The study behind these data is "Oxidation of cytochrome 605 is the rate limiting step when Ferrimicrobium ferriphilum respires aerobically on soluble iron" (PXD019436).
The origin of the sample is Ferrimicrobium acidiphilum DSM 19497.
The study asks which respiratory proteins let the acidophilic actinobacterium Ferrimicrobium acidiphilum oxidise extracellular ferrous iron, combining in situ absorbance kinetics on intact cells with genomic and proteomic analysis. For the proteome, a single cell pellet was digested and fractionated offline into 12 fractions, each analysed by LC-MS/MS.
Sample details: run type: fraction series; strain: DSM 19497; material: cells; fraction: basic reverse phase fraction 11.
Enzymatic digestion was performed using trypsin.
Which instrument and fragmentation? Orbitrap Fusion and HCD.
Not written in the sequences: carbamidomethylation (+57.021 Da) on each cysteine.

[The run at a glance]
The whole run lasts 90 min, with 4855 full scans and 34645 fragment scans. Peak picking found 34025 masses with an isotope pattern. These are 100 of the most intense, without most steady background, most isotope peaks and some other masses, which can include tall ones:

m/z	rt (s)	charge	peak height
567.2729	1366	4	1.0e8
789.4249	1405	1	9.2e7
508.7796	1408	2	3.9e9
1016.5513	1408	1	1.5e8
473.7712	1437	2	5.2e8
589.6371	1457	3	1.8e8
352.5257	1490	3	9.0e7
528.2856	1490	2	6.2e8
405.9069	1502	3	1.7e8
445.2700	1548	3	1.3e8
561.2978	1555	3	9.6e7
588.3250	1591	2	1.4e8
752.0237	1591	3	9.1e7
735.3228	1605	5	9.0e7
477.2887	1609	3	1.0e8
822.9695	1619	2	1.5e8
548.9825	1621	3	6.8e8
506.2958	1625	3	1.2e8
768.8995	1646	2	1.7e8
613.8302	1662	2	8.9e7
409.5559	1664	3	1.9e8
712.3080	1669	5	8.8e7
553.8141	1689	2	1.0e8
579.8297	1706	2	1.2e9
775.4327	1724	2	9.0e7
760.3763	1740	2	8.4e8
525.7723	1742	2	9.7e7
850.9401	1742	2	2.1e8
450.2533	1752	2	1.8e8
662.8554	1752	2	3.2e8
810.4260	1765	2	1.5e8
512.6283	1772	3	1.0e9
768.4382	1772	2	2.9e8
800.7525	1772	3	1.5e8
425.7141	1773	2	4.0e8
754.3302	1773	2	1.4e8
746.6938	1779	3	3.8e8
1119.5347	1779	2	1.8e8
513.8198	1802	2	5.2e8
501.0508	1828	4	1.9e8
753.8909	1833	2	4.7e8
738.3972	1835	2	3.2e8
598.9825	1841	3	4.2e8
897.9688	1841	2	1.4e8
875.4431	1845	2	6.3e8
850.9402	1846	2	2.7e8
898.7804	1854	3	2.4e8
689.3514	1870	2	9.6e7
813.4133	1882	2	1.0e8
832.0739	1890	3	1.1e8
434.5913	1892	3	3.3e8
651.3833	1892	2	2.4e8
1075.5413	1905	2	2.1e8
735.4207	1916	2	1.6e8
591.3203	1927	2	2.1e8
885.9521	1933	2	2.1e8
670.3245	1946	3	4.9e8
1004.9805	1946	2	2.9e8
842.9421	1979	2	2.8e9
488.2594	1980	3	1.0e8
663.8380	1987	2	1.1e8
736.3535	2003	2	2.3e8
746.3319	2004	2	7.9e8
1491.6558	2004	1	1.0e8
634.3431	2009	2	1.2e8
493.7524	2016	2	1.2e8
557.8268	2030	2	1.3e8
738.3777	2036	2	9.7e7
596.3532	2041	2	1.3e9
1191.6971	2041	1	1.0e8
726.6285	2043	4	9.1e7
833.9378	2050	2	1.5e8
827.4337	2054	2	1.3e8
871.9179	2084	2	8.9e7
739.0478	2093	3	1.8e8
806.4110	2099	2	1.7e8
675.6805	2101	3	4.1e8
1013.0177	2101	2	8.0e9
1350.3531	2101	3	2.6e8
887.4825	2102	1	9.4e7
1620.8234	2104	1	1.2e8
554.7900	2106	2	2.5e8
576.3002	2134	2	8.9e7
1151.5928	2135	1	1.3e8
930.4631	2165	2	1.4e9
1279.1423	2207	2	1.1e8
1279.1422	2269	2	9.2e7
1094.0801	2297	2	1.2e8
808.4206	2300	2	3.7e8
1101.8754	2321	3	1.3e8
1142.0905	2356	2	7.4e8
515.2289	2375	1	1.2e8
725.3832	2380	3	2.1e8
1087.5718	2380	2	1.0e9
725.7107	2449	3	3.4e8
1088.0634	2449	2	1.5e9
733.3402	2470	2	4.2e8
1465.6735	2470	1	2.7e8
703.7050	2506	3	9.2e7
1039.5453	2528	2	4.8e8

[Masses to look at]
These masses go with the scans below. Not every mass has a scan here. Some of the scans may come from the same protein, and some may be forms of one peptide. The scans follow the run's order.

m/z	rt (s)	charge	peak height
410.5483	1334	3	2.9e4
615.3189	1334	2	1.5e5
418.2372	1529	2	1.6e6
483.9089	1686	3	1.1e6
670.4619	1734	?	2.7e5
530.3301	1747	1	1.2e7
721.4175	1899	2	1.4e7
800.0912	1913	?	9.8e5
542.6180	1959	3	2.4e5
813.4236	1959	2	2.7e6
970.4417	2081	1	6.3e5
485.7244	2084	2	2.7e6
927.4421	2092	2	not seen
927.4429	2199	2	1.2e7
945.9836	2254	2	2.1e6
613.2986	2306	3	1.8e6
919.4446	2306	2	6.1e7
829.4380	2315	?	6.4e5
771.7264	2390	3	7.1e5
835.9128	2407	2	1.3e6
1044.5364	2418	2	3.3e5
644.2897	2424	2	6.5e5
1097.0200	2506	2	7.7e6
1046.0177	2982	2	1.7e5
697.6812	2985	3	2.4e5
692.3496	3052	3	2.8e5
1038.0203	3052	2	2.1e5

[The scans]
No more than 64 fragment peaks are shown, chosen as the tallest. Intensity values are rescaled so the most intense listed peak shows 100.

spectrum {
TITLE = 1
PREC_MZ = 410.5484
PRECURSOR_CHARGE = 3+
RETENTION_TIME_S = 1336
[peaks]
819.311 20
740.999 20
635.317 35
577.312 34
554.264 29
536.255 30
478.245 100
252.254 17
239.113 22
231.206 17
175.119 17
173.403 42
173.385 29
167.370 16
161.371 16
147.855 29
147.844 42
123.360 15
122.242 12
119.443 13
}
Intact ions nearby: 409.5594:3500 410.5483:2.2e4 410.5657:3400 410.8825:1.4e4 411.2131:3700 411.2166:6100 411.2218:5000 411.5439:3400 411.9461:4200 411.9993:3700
Assignment: THVESVVTAMR
Posterior probability: 0.99
Source protein: DUF2510 domain-containing protein (FEAC_18830, A0A0D8FTW9)
Matched peaks: 175.119 = y1, 239.113 = b2, 478.245 = y4, 554.264 = b5, 577.312 = y5, 635.317 = b6-H2O

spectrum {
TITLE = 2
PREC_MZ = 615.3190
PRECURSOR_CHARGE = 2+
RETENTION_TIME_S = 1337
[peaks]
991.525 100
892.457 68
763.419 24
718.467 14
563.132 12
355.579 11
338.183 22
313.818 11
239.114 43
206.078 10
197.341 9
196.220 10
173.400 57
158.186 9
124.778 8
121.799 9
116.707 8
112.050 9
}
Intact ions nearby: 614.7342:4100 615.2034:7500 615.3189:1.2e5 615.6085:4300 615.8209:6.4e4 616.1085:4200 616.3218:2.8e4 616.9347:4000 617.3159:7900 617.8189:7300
Assignment: THVESVVTAMR
Posterior probability: 0.90
Source protein: DUF2510 domain-containing protein (FEAC_18830, A0A0D8FTW9)
Matched peaks: 239.114 = b2, 338.183 = b3, 763.419 = y7, 892.457 = y8, 991.525 = y9

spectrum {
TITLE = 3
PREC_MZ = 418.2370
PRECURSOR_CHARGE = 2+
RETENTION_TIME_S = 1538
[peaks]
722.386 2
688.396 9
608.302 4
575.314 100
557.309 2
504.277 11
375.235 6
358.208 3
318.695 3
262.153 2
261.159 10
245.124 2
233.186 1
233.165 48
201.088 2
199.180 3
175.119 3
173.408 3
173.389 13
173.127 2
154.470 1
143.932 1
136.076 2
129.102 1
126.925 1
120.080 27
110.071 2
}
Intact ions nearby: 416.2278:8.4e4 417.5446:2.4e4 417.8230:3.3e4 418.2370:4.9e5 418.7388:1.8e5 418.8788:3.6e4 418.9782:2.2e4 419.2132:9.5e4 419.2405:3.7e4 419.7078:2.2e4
Assignment: FIAELSR
Posterior probability: 0.99
Source protein: Putative pre-16S rRNA nuclease (yrrK, A0A0D8FY74)
Matched peaks: 120.080 = imm F, 175.119 = y1, 201.088 = int(AE), 233.165 = a2, 245.124 = y2-NH3, 261.159 = b2, 262.153 = y2, 358.208 = y3-NH3, 375.235 = y3, 504.277 = y4, 557.309 = y5-H2O, 575.314 = y5, 688.396 = y6

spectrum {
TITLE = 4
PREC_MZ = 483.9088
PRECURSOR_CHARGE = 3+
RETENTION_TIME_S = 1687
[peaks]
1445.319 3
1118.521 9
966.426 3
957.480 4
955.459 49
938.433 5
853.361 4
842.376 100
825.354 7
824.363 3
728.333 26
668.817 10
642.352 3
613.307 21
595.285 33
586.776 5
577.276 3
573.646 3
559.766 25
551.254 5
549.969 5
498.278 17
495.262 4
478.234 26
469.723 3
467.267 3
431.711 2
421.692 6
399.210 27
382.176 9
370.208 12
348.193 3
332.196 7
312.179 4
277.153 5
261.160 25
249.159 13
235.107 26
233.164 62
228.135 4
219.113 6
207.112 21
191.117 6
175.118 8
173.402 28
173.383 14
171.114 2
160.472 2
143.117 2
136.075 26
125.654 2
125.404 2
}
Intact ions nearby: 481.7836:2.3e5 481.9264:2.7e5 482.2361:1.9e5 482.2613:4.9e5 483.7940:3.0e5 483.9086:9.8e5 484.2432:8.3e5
Assignment: LFAYINDDVSHR
Posterior probability: 0.99
Source protein: ATP-dependent zinc metalloprotease FtsH (ftsH2, A0A0D8FQF6)
Matched peaks: 136.075 = imm Y, 175.118 = y1, 191.117 = int(FA-CO), 207.112 = int(AY-CO), 219.113 = int(FA), 228.135 = int(IN), 233.164 = a2, 235.107 = int(AY), 249.159 = int(YI-CO), 261.160 = b2, 277.153 = int(YI), 312.179 = y2, 332.196 = b3, 348.193 = int(AYI), 382.176 = int(FAY), 399.210 = y3, 421.692 = y7++, 467.267 = a4, 469.723 = y8-NH3++, 478.234 = y8++, 495.262 = b4, 498.278 = y4, 551.254 = y9-NH3++, 559.766 = y9++, 586.776 = y10-NH3++, 595.285 = y10++, 613.307 = y5, 668.817 = y11++, 728.333 = y6, 824.363 = y7-H2O, 825.354 = y7-NH3, 842.376 = y7, 938.433 = y8-NH3, 955.459 = y8, 1118.521 = y9

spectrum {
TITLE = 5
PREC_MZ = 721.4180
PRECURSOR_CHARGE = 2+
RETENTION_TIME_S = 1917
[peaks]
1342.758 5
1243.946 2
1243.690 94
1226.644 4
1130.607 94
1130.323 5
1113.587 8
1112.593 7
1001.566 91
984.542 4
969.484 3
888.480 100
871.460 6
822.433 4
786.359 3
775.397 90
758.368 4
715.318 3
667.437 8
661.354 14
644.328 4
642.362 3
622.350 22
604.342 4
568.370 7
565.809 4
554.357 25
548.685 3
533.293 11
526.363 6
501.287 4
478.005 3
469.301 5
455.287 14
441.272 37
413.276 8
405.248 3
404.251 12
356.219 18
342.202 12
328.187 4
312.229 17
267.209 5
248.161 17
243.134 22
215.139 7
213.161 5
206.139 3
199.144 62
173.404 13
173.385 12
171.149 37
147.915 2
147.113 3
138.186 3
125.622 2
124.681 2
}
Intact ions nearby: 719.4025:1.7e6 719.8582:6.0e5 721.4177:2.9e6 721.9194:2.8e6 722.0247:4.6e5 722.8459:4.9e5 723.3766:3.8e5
Assignment: VVIELINQEGVTK
Posterior probability: 0.99
Source protein: Long-chain-fatty-acid--CoA ligase (FEAC_00250, A0A0D8FY06)
Matched peaks: 147.113 = y1, 171.149 = a2, 199.144 = b2, 213.161 = int(VI), 215.139 = int(IE-CO), 243.134 = int(IE), 248.161 = y2, 312.229 = b3, 342.202 = int(VIE), 356.219 = int(IEL), 404.251 = y4, 413.276 = a4, 441.272 = b4, 455.287 = int(VIEL), 469.301 = int(IELI), 501.287 = y9++, 526.363 = a5, 533.293 = y5, 554.357 = b5, 565.809 = y10++, 622.350 = y11++, 644.328 = y6-NH3, 661.354 = y6, 667.437 = b6, 758.368 = y7-NH3, 775.397 = y7, 871.460 = y8-NH3, 888.480 = y8, 984.542 = y9-NH3, 1001.566 = y9, 1112.593 = y10-H2O, 1113.587 = y10-NH3, 1130.607 = y10, 1243.690 = y11, 1342.758 = y12

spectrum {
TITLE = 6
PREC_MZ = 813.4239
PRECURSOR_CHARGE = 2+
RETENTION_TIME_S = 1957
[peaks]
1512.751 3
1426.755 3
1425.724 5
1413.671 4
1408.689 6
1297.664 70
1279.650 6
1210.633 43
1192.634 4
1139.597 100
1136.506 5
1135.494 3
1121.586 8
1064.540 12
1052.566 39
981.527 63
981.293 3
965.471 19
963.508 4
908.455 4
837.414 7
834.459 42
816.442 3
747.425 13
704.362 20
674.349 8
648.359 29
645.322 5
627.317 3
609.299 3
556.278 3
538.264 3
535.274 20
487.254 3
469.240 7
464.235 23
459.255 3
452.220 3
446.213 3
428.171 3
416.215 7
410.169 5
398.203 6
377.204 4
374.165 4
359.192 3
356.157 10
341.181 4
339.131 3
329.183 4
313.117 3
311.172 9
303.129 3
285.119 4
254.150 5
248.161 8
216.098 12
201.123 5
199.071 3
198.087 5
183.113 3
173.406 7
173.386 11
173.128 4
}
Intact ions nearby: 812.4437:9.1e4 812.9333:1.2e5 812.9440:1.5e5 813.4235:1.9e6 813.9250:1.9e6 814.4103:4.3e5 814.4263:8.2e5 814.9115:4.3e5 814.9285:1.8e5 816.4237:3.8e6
Assignment: LSQSASAFSVLASETK
Posterior probability: 0.99
Source protein: DUF2510 domain-containing protein (FEAC_18830, A0A0D8FTW9)
Matched peaks: 173.128 = a2, 183.113 = b2-H2O, 198.087 = int(SQ-H2O), 201.123 = b2, 216.098 = int(SQ), 248.161 = y2, 285.119 = int(SQS-H2O), 303.129 = int(SQS), 311.172 = b3-H2O, 329.183 = b3, 359.192 = y3-H2O, 374.165 = int(SQSA), 377.204 = y3, 398.203 = b4-H2O, 416.215 = b4, 459.255 = a5, 464.235 = y4, 469.240 = b5-H2O, 487.254 = b5, 535.274 = y5, 556.278 = b6-H2O, 627.317 = b7-H2O, 645.322 = b7, 648.359 = y6, 704.362 = y14-H2O++, 747.425 = y7, 816.442 = y8-H2O, 834.459 = y8, 963.508 = y9-H2O, 981.527 = y9, 1052.566 = y10, 1121.586 = y11-H2O, 1139.597 = y11, 1192.634 = y12-H2O, 1210.633 = y12, 1279.650 = y13-H2O, 1297.664 = y13, 1408.689 = y14-NH3, 1425.724 = y14, 1512.751 = y15

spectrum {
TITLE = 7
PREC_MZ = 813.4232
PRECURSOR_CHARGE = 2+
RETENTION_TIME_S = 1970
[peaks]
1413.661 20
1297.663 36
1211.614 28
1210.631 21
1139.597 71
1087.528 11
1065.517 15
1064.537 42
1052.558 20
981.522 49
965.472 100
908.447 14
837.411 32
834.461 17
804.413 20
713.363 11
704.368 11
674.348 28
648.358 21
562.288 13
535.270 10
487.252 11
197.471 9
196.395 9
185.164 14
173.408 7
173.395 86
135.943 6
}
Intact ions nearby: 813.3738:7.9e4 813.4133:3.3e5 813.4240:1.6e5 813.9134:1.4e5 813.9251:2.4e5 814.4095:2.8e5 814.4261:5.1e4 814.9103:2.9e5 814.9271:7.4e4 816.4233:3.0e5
The same precursor as scan 6 and at about the same time. Shared peaks include that scan's y5, y6, y8, y9, y10, y11, y12 and y13.
Assignment: LSQSASAFSVLASETK
Posterior probability: 0.99
Source protein: DUF2510 domain-containing protein (FEAC_18830, A0A0D8FTW9)
Matched peaks: 487.252 = b5, 535.270 = y5, 648.358 = y6, 704.368 = y14-H2O++, 713.363 = y14++, 804.413 = prec-H2O++, 834.461 = y8, 981.522 = y9, 1052.558 = y10, 1139.597 = y11, 1210.631 = y12, 1297.663 = y13

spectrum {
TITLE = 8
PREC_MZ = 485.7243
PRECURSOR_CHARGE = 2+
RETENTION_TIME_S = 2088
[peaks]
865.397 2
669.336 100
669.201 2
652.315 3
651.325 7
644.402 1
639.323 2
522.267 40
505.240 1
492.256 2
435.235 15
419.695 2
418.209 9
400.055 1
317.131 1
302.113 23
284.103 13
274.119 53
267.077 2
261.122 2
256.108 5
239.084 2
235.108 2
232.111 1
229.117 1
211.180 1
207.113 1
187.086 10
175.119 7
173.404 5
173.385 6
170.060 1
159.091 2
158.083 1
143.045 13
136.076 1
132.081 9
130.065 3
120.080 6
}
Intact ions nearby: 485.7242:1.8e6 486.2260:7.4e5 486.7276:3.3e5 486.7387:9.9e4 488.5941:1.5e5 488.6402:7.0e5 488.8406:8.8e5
Assignment: DWFSPYR
Posterior probability: 0.99
Source protein: Alpha-ribazole phosphatase (cobC, A0A0D8FUD8)
Matched peaks: 120.080 = imm F, 136.076 = imm Y, 159.091 = imm W, 175.119 = y1, 207.113 = int(FS-CO), 235.108 = int(FS), 261.122 = int(PY), 274.119 = a2, 284.103 = b2-H2O, 302.113 = b2, 418.209 = y3-NH3, 419.695 = y6-NH3++, 435.235 = y3, 505.240 = y4-NH3, 522.267 = y4, 651.325 = y5-H2O, 652.315 = y5-NH3, 669.336 = y5

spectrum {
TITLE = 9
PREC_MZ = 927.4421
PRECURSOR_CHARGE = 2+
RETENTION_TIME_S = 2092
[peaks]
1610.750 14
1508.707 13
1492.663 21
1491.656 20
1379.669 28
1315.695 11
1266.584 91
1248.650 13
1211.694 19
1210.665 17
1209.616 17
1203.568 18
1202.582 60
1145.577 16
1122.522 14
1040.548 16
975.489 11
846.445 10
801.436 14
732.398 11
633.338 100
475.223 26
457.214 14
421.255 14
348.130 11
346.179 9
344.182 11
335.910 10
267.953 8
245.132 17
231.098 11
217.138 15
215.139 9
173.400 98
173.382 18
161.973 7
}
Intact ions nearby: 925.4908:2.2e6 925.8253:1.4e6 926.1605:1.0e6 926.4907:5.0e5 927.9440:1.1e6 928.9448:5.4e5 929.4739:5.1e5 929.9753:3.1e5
Assignment: MLTEIGSM[Oxidation]ENVPDFVR
Posterior probability: 0.99
Source protein: Citrate synthase (aarA, A0A0D8FWD8)
Matched peaks: 215.139 = int(LT), 217.138 = a2, 231.098 = int(TE), 245.132 = b2, 344.182 = int(LTE), 346.179 = b3, 421.255 = y3, 457.214 = b4-H2O, 475.223 = b4, 633.338 = y5, 732.398 = y6, 846.445 = y7, 975.489 = y8, 1122.522 = y9, 1202.582 = y11-CH4SO, 1266.584 = y11, 1379.669 = y12, 1508.707 = y13

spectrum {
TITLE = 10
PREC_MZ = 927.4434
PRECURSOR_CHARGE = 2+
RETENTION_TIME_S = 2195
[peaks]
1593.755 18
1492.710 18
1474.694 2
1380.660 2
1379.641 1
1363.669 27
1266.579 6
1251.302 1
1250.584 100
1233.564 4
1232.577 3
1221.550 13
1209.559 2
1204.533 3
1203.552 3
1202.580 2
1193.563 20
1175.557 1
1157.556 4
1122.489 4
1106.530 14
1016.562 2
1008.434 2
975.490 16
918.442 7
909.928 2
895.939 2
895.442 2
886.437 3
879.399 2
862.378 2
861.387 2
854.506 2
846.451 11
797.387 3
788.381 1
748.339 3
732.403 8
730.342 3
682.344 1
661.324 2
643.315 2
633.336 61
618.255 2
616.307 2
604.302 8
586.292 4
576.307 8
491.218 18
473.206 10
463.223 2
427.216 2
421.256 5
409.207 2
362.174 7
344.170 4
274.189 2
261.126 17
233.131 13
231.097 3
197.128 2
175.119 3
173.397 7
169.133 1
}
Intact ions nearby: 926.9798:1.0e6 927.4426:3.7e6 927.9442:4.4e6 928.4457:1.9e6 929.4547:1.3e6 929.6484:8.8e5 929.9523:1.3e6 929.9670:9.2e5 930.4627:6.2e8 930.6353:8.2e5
Same precursor as scan 9, but 2 min later. A modification may sit on another residue here, which would move the fragments between the two sites. The peaks in common include that scan's y3, y5, y6, y7 and y8.
Assignment: M[Oxidation]LTEIGSMENVPDFVR
Posterior probability: 0.99
Source protein: Citrate synthase (aarA, A0A0D8FWD8)
Matched peaks: 175.119 = y1, 197.128 = b2-CH4SO, 231.097 = int(TE), 233.131 = a2, 261.126 = b2, 274.189 = y2, 362.174 = b3, 421.256 = y3, 427.216 = b4-CH4SO, 463.223 = a4, 473.206 = b4-H2O, 491.218 = b4, 576.307 = a5, 586.292 = b5-H2O, 604.302 = b5, 616.307 = y5-NH3, 633.336 = y5, 643.315 = b6-H2O, 661.324 = b6, 682.344 = y12++, 730.342 = b7-H2O, 732.403 = y6, 788.381 = y14-H2O++, 797.387 = y14++, 846.451 = y7, 861.387 = b8-H2O, 879.399 = b8, 895.442 = prec-CH4SO++, 895.939 = prec-CH4SO++ iso1, 918.442 = prec-H2O++, 975.490 = y8, 1008.434 = b9, 1106.530 = y9, 1122.489 = b10, 1157.556 = b11-CH4SO, 1175.557 = y10-H2O, 1193.563 = y10, 1204.533 = b11-NH3, 1221.550 = b11, 1232.577 = y11-H2O, 1233.564 = y11-NH3, 1250.584 = y11, 1363.669 = y12, 1474.694 = y13-H2O, 1492.710 = y13, 1593.755 = y14

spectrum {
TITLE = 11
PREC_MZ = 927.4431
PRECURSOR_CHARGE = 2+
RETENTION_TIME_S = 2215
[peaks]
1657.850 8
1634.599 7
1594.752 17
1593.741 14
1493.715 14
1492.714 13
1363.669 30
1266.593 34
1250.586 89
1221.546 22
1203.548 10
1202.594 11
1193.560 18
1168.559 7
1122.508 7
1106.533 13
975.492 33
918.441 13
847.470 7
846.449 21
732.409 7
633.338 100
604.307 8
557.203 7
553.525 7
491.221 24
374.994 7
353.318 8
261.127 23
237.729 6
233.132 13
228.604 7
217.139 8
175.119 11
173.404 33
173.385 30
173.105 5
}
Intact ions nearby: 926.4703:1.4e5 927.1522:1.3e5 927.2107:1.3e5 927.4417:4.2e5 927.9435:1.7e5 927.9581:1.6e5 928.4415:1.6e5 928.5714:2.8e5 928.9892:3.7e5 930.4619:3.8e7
The same precursor as scan 10 and at about the same time. Shared peaks include scan 10's y6, y7, y8, y9, y10, y11, y12 and y13.
Assignment: M[Oxidation]LTEIGSMENVPDFVR
Posterior probability: 0.99
Source protein: Citrate synthase (aarA, A0A0D8FWD8)
Matched peaks: 175.119 = y1, 233.132 = a2, 261.127 = b2, 491.221 = b4, 604.307 = b5, 633.338 = y5, 732.409 = y6, 846.449 = y7, 918.441 = prec-H2O++, 975.492 = y8, 1106.533 = y9, 1193.560 = y10, 1203.548 = b11-H2O, 1221.546 = b11, 1250.586 = y11, 1363.669 = y12, 1492.714 = y13, 1493.715 = y13 iso1

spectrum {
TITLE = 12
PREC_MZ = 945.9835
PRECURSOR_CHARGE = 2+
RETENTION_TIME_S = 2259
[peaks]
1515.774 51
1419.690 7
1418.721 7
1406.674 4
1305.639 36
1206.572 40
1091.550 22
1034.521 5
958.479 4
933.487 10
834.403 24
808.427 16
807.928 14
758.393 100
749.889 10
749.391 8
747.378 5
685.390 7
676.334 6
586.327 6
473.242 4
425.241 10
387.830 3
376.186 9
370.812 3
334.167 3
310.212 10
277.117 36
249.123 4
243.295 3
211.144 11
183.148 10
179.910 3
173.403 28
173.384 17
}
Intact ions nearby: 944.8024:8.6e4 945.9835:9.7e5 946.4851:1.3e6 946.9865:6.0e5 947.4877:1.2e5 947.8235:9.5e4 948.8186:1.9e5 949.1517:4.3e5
Assignment: FEVPIVDGTVSAQQWSK
Posterior probability: 0.99
Source protein: Citrate synthase (aarA, A0A0D8FWD8)
Matched peaks: 183.148 = int(PI-CO), 211.144 = int(PI), 249.123 = a2, 277.117 = b2, 310.212 = int(VPI), 376.186 = b3, 425.241 = int(PIVD), 473.242 = b4, 586.327 = b5, 676.334 = y5, 685.390 = b6, 747.378 = y6, 749.391 = y14-H2O++, 749.889 = y14-NH3++, 758.393 = y14++, 807.928 = y15++, 808.427 = y15++ iso1, 834.403 = y7, 933.487 = y8, 958.479 = b9, 1034.521 = y9, 1091.550 = y10, 1206.572 = y11, 1305.639 = y12, 1418.721 = y13, 1515.774 = y14

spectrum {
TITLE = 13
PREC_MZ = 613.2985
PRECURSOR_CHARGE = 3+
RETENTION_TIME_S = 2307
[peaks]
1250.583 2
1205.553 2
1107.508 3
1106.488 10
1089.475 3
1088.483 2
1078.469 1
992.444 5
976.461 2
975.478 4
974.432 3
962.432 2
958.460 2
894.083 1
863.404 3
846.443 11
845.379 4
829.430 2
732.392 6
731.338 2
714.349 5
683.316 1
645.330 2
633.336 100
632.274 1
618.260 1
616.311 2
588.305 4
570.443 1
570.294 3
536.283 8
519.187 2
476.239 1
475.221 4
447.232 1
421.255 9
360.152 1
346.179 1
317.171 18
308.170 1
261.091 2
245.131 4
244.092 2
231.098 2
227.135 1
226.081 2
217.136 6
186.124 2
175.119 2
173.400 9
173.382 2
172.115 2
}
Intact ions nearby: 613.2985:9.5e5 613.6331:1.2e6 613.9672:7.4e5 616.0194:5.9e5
Relative to scan 9, the neutral mass is about 16.00 Da lighter. Recurring here: that scan's b2, b3, b4, y3, y5, y7 and y8. Shifted by that mass: that scan's y11 to 1250.583.
Assignment: MLTEIGSMENVPDFVR
Posterior probability: 0.99
Source protein: Citrate synthase (aarA, A0A0D8FWD8)
Matched peaks: 175.119 = y1, 217.136 = a2, 226.081 = int(EN-H2O), 231.098 = int(TE), 244.092 = int(EN), 245.131 = b2, 261.091 = int(ME), 317.171 = y5++, 346.179 = b3, 360.152 = int(PDF), 421.255 = y3, 475.221 = b4, 536.283 = y4, 570.294 = b5-H2O, 588.305 = b5, 616.311 = y5-NH3, 633.336 = y5, 645.330 = b6, 714.349 = b7-H2O, 845.379 = b8-H2O, 846.443 = y7, 863.404 = b8, 958.460 = y8-NH3, 974.432 = b9-H2O, 975.478 = y8, 992.444 = b9, 1088.483 = b10-H2O, 1106.488 = b10, 1205.553 = b11, 1250.583 = y11

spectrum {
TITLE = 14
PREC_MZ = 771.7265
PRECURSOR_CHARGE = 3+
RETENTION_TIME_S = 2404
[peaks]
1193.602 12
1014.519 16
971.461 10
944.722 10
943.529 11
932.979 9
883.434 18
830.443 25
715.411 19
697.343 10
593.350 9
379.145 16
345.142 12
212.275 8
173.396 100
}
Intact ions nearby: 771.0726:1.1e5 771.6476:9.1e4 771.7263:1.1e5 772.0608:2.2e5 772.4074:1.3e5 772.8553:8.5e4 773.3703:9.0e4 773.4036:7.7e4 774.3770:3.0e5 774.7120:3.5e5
Assignment: LVTTAMSESSISYLDGEAGILR
Posterior probability: 0.60
Source protein: Citrate synthase (aarA, A0A0D8FWD8), if the peptide is right
Matched peaks: 715.411 = y7, 830.443 = y8, 943.529 = y9, 1193.602 = y11

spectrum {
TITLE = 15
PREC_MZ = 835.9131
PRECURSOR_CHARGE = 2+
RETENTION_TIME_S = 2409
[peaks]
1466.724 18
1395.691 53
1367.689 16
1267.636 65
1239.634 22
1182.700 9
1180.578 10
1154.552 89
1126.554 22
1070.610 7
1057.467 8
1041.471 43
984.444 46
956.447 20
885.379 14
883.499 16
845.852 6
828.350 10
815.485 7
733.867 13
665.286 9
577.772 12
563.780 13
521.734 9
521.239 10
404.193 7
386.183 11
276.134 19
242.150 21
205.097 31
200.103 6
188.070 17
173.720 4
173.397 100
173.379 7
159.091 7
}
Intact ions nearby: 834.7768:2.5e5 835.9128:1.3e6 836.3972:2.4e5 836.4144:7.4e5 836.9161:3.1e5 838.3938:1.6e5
Assignment: SYREEYGVGLLQAW
Posterior probability: 0.99
Source protein: Long-chain-fatty-acid--CoA ligase (FEAC_00250, A0A0D8FY06)
Matched peaks: 159.091 = imm W, 200.103 = int(QA), 205.097 = y1, 242.150 = int(LQ), 276.134 = y2, 386.183 = y3-H2O, 404.193 = y3, 521.239 = b9++, 577.772 = b10++, 665.286 = b5, 733.867 = b13++, 828.350 = b6, 885.379 = b7, 956.447 = a8, 984.444 = b8, 1041.471 = b9, 1126.554 = a10, 1154.552 = b10, 1239.634 = a11, 1267.636 = b11, 1367.689 = a12, 1395.691 = b12, 1466.724 = b13

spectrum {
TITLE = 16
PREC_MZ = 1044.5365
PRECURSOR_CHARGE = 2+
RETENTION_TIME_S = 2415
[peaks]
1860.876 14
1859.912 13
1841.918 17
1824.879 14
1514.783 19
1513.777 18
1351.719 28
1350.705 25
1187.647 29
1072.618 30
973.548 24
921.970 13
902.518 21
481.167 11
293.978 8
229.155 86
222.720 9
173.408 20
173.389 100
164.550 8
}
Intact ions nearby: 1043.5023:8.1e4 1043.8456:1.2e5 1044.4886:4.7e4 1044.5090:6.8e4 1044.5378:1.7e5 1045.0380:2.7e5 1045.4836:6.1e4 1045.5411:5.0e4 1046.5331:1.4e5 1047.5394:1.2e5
Assignment: AAPALVEHLAVDYYGSTTPL
Posterior probability: 0.90
Source protein: Ribosome-recycling factor (frr, A0A0D8FWE9)
Matched peaks: 229.155 = y2, 902.518 = b9, 973.548 = b10, 1072.618 = b11, 1187.647 = b12, 1350.705 = b13, 1351.719 = b13 iso1, 1513.777 = b14, 1514.783 = b14 iso1, 1841.918 = b18-H2O, 1859.912 = b18

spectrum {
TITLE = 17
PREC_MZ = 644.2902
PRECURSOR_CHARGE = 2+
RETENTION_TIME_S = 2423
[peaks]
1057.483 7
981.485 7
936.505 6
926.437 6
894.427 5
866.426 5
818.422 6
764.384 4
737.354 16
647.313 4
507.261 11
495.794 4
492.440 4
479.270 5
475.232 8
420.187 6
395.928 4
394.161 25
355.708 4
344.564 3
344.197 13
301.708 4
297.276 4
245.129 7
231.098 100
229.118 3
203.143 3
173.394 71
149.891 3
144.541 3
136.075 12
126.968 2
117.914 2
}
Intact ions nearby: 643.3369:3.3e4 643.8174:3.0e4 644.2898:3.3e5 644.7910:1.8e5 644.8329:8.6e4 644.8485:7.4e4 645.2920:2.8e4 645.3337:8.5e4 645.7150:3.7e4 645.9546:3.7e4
Assignment: FSQGMPFVYPD
Posterior probability: 0.75
Source protein: Citrate synthase (aarA, A0A0D8FWD8), if the peptide is right
Matched peaks: 136.075 = imm Y, 231.098 = y2, 245.129 = int(PF), 344.197 = int(PFV), 394.161 = y3, 420.187 = b4, 507.261 = int(PFVY), 737.354 = y6, 866.426 = a8, 894.427 = b8, 1057.483 = b9

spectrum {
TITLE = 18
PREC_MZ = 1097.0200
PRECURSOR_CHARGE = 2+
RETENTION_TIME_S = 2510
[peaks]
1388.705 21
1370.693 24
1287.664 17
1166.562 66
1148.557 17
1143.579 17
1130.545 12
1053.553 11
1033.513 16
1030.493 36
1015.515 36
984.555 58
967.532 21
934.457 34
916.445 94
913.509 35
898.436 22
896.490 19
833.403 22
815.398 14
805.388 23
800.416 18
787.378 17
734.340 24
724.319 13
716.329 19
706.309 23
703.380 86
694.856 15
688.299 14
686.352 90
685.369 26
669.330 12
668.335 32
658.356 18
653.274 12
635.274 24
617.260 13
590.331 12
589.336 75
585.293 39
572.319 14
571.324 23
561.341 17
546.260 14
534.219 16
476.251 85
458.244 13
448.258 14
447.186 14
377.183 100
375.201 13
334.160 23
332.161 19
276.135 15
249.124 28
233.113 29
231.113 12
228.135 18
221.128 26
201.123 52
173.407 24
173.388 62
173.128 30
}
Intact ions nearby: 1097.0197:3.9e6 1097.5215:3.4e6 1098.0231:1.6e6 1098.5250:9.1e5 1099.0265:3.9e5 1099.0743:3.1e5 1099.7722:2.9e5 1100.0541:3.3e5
Assignment: no confident match

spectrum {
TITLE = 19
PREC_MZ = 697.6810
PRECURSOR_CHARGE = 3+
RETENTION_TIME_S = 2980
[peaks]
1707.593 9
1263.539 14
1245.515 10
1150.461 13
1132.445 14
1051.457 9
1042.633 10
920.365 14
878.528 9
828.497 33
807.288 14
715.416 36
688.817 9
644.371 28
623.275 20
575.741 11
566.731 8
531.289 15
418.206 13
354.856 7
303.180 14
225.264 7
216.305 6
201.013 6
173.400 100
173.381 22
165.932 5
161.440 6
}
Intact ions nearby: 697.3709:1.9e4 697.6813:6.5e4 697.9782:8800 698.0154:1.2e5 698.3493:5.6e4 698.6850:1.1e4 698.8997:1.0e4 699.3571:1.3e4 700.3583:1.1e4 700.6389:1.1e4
Assignment: M[Oxidation]DTEGGAELETLIALLDQR
Posterior probability: 0.99
Source protein: ATP-dependent zinc metalloprotease FtsH (ftsH2, A0A0D8FQF6)
Matched peaks: 303.180 = y2, 418.206 = y3, 531.289 = y4, 644.371 = y5, 715.416 = y6, 807.288 = b8, 828.497 = y7, 920.365 = b9, 1042.633 = y9, 1132.445 = b11-H2O, 1150.461 = b11, 1245.515 = b12-H2O, 1263.539 = b12

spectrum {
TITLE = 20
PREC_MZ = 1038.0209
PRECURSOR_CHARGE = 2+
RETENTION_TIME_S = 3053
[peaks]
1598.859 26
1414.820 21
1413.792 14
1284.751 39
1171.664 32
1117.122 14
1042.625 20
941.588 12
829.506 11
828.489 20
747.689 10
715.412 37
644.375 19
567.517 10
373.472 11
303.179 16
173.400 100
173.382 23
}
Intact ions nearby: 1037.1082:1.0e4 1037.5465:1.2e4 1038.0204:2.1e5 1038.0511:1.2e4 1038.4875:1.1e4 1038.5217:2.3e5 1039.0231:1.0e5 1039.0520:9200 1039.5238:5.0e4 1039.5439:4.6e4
Relative to scan 19, this peptide measures about 15.99 Da lighter. Recurring here: scan 19's y2, y5, y6, y7 and y9.
Assignment: MDTEGGAELETLIALLDQR
Posterior probability: 0.99
Source protein: ATP-dependent zinc metalloprotease FtsH (ftsH2, A0A0D8FQF6)
Matched peaks: 303.179 = y2, 644.375 = y5, 715.412 = y6, 828.489 = y7, 941.588 = y8, 1042.625 = y9, 1171.664 = y10, 1284.751 = y11, 1413.792 = y12, 1598.859 = y15

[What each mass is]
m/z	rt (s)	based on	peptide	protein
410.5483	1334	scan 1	THVESVVTAMR	DUF2510 domain-containing protein (A0A0D8FTW9)
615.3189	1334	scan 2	THVESVVTAMR	DUF2510 domain-containing protein (A0A0D8FTW9)
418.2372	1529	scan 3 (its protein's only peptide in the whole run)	FIAELSR	yrrK (rests on one peptide)
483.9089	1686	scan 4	LFAYINDDVSHR	ftsH2
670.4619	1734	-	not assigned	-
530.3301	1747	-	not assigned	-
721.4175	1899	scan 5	VVIELINQEGVTK	Long-chain-fatty-acid--CoA ligase (A0A0D8FY06)
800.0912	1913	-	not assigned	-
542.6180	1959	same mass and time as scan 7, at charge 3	LSQSASAFSVLASETK	DUF2510 domain-containing protein (A0A0D8FTW9)
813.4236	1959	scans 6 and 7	LSQSASAFSVLASETK	DUF2510 domain-containing protein (A0A0D8FTW9)
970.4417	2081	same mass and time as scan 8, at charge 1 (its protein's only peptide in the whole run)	DWFSPYR	cobC (rests on one peptide)
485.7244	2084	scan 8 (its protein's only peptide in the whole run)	DWFSPYR	cobC (rests on one peptide)
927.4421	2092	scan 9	MLTEIGSM[Oxidation]ENVPDFVR	aarA
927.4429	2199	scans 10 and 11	M[Oxidation]LTEIGSMENVPDFVR	aarA
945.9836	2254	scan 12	FEVPIVDGTVSAQQWSK	aarA
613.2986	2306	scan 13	MLTEIGSMENVPDFVR	aarA
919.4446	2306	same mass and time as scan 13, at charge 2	MLTEIGSMENVPDFVR	aarA
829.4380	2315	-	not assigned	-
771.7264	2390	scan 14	LVTTAMSESSISYLDGEAGILR (uncertain)	aarA, if the peptide is right
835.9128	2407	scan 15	SYREEYGVGLLQAW	Long-chain-fatty-acid--CoA ligase (A0A0D8FY06)
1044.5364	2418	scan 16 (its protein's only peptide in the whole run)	AAPALVEHLAVDYYGSTTPL	frr (rests on one peptide)
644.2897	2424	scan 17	FSQGMPFVYPD (uncertain)	aarA, if the peptide is right
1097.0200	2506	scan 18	not assigned	-
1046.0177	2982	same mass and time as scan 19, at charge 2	M[Oxidation]DTEGGAELETLIALLDQR	ftsH2
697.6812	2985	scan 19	M[Oxidation]DTEGGAELETLIALLDQR	ftsH2
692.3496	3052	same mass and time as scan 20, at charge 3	MDTEGGAELETLIALLDQR	ftsH2
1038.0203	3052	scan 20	MDTEGGAELETLIALLDQR	ftsH2

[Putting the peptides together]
- Scans 1, 2, 6 and 7: 2 peptides of DUF2510 domain-containing protein (FEAC_18830, A0A0D8FTW9). These scans cover residues 138-153 and 181-191 of its 218 residues.
- Scans 4, 19 and 20: 2 peptides of ATP-dependent zinc metalloprotease FtsH (ftsH2, A0A0D8FQF6). These scans cover residues 1-19 and 124-135 of its 699 residues.
- Scans 5 and 15: 2 peptides of Long-chain-fatty-acid--CoA ligase (FEAC_00250, A0A0D8FY06). These scans cover residues 249-261 and 303-316 of its 527 residues.
- Scans 9, 10, 11, 12 and 13: 2 peptides of Citrate synthase (aarA, A0A0D8FWD8). These scans cover residues 16-32 and 273-288 of its 422 residues. Scans 14 and 17 may belong here too.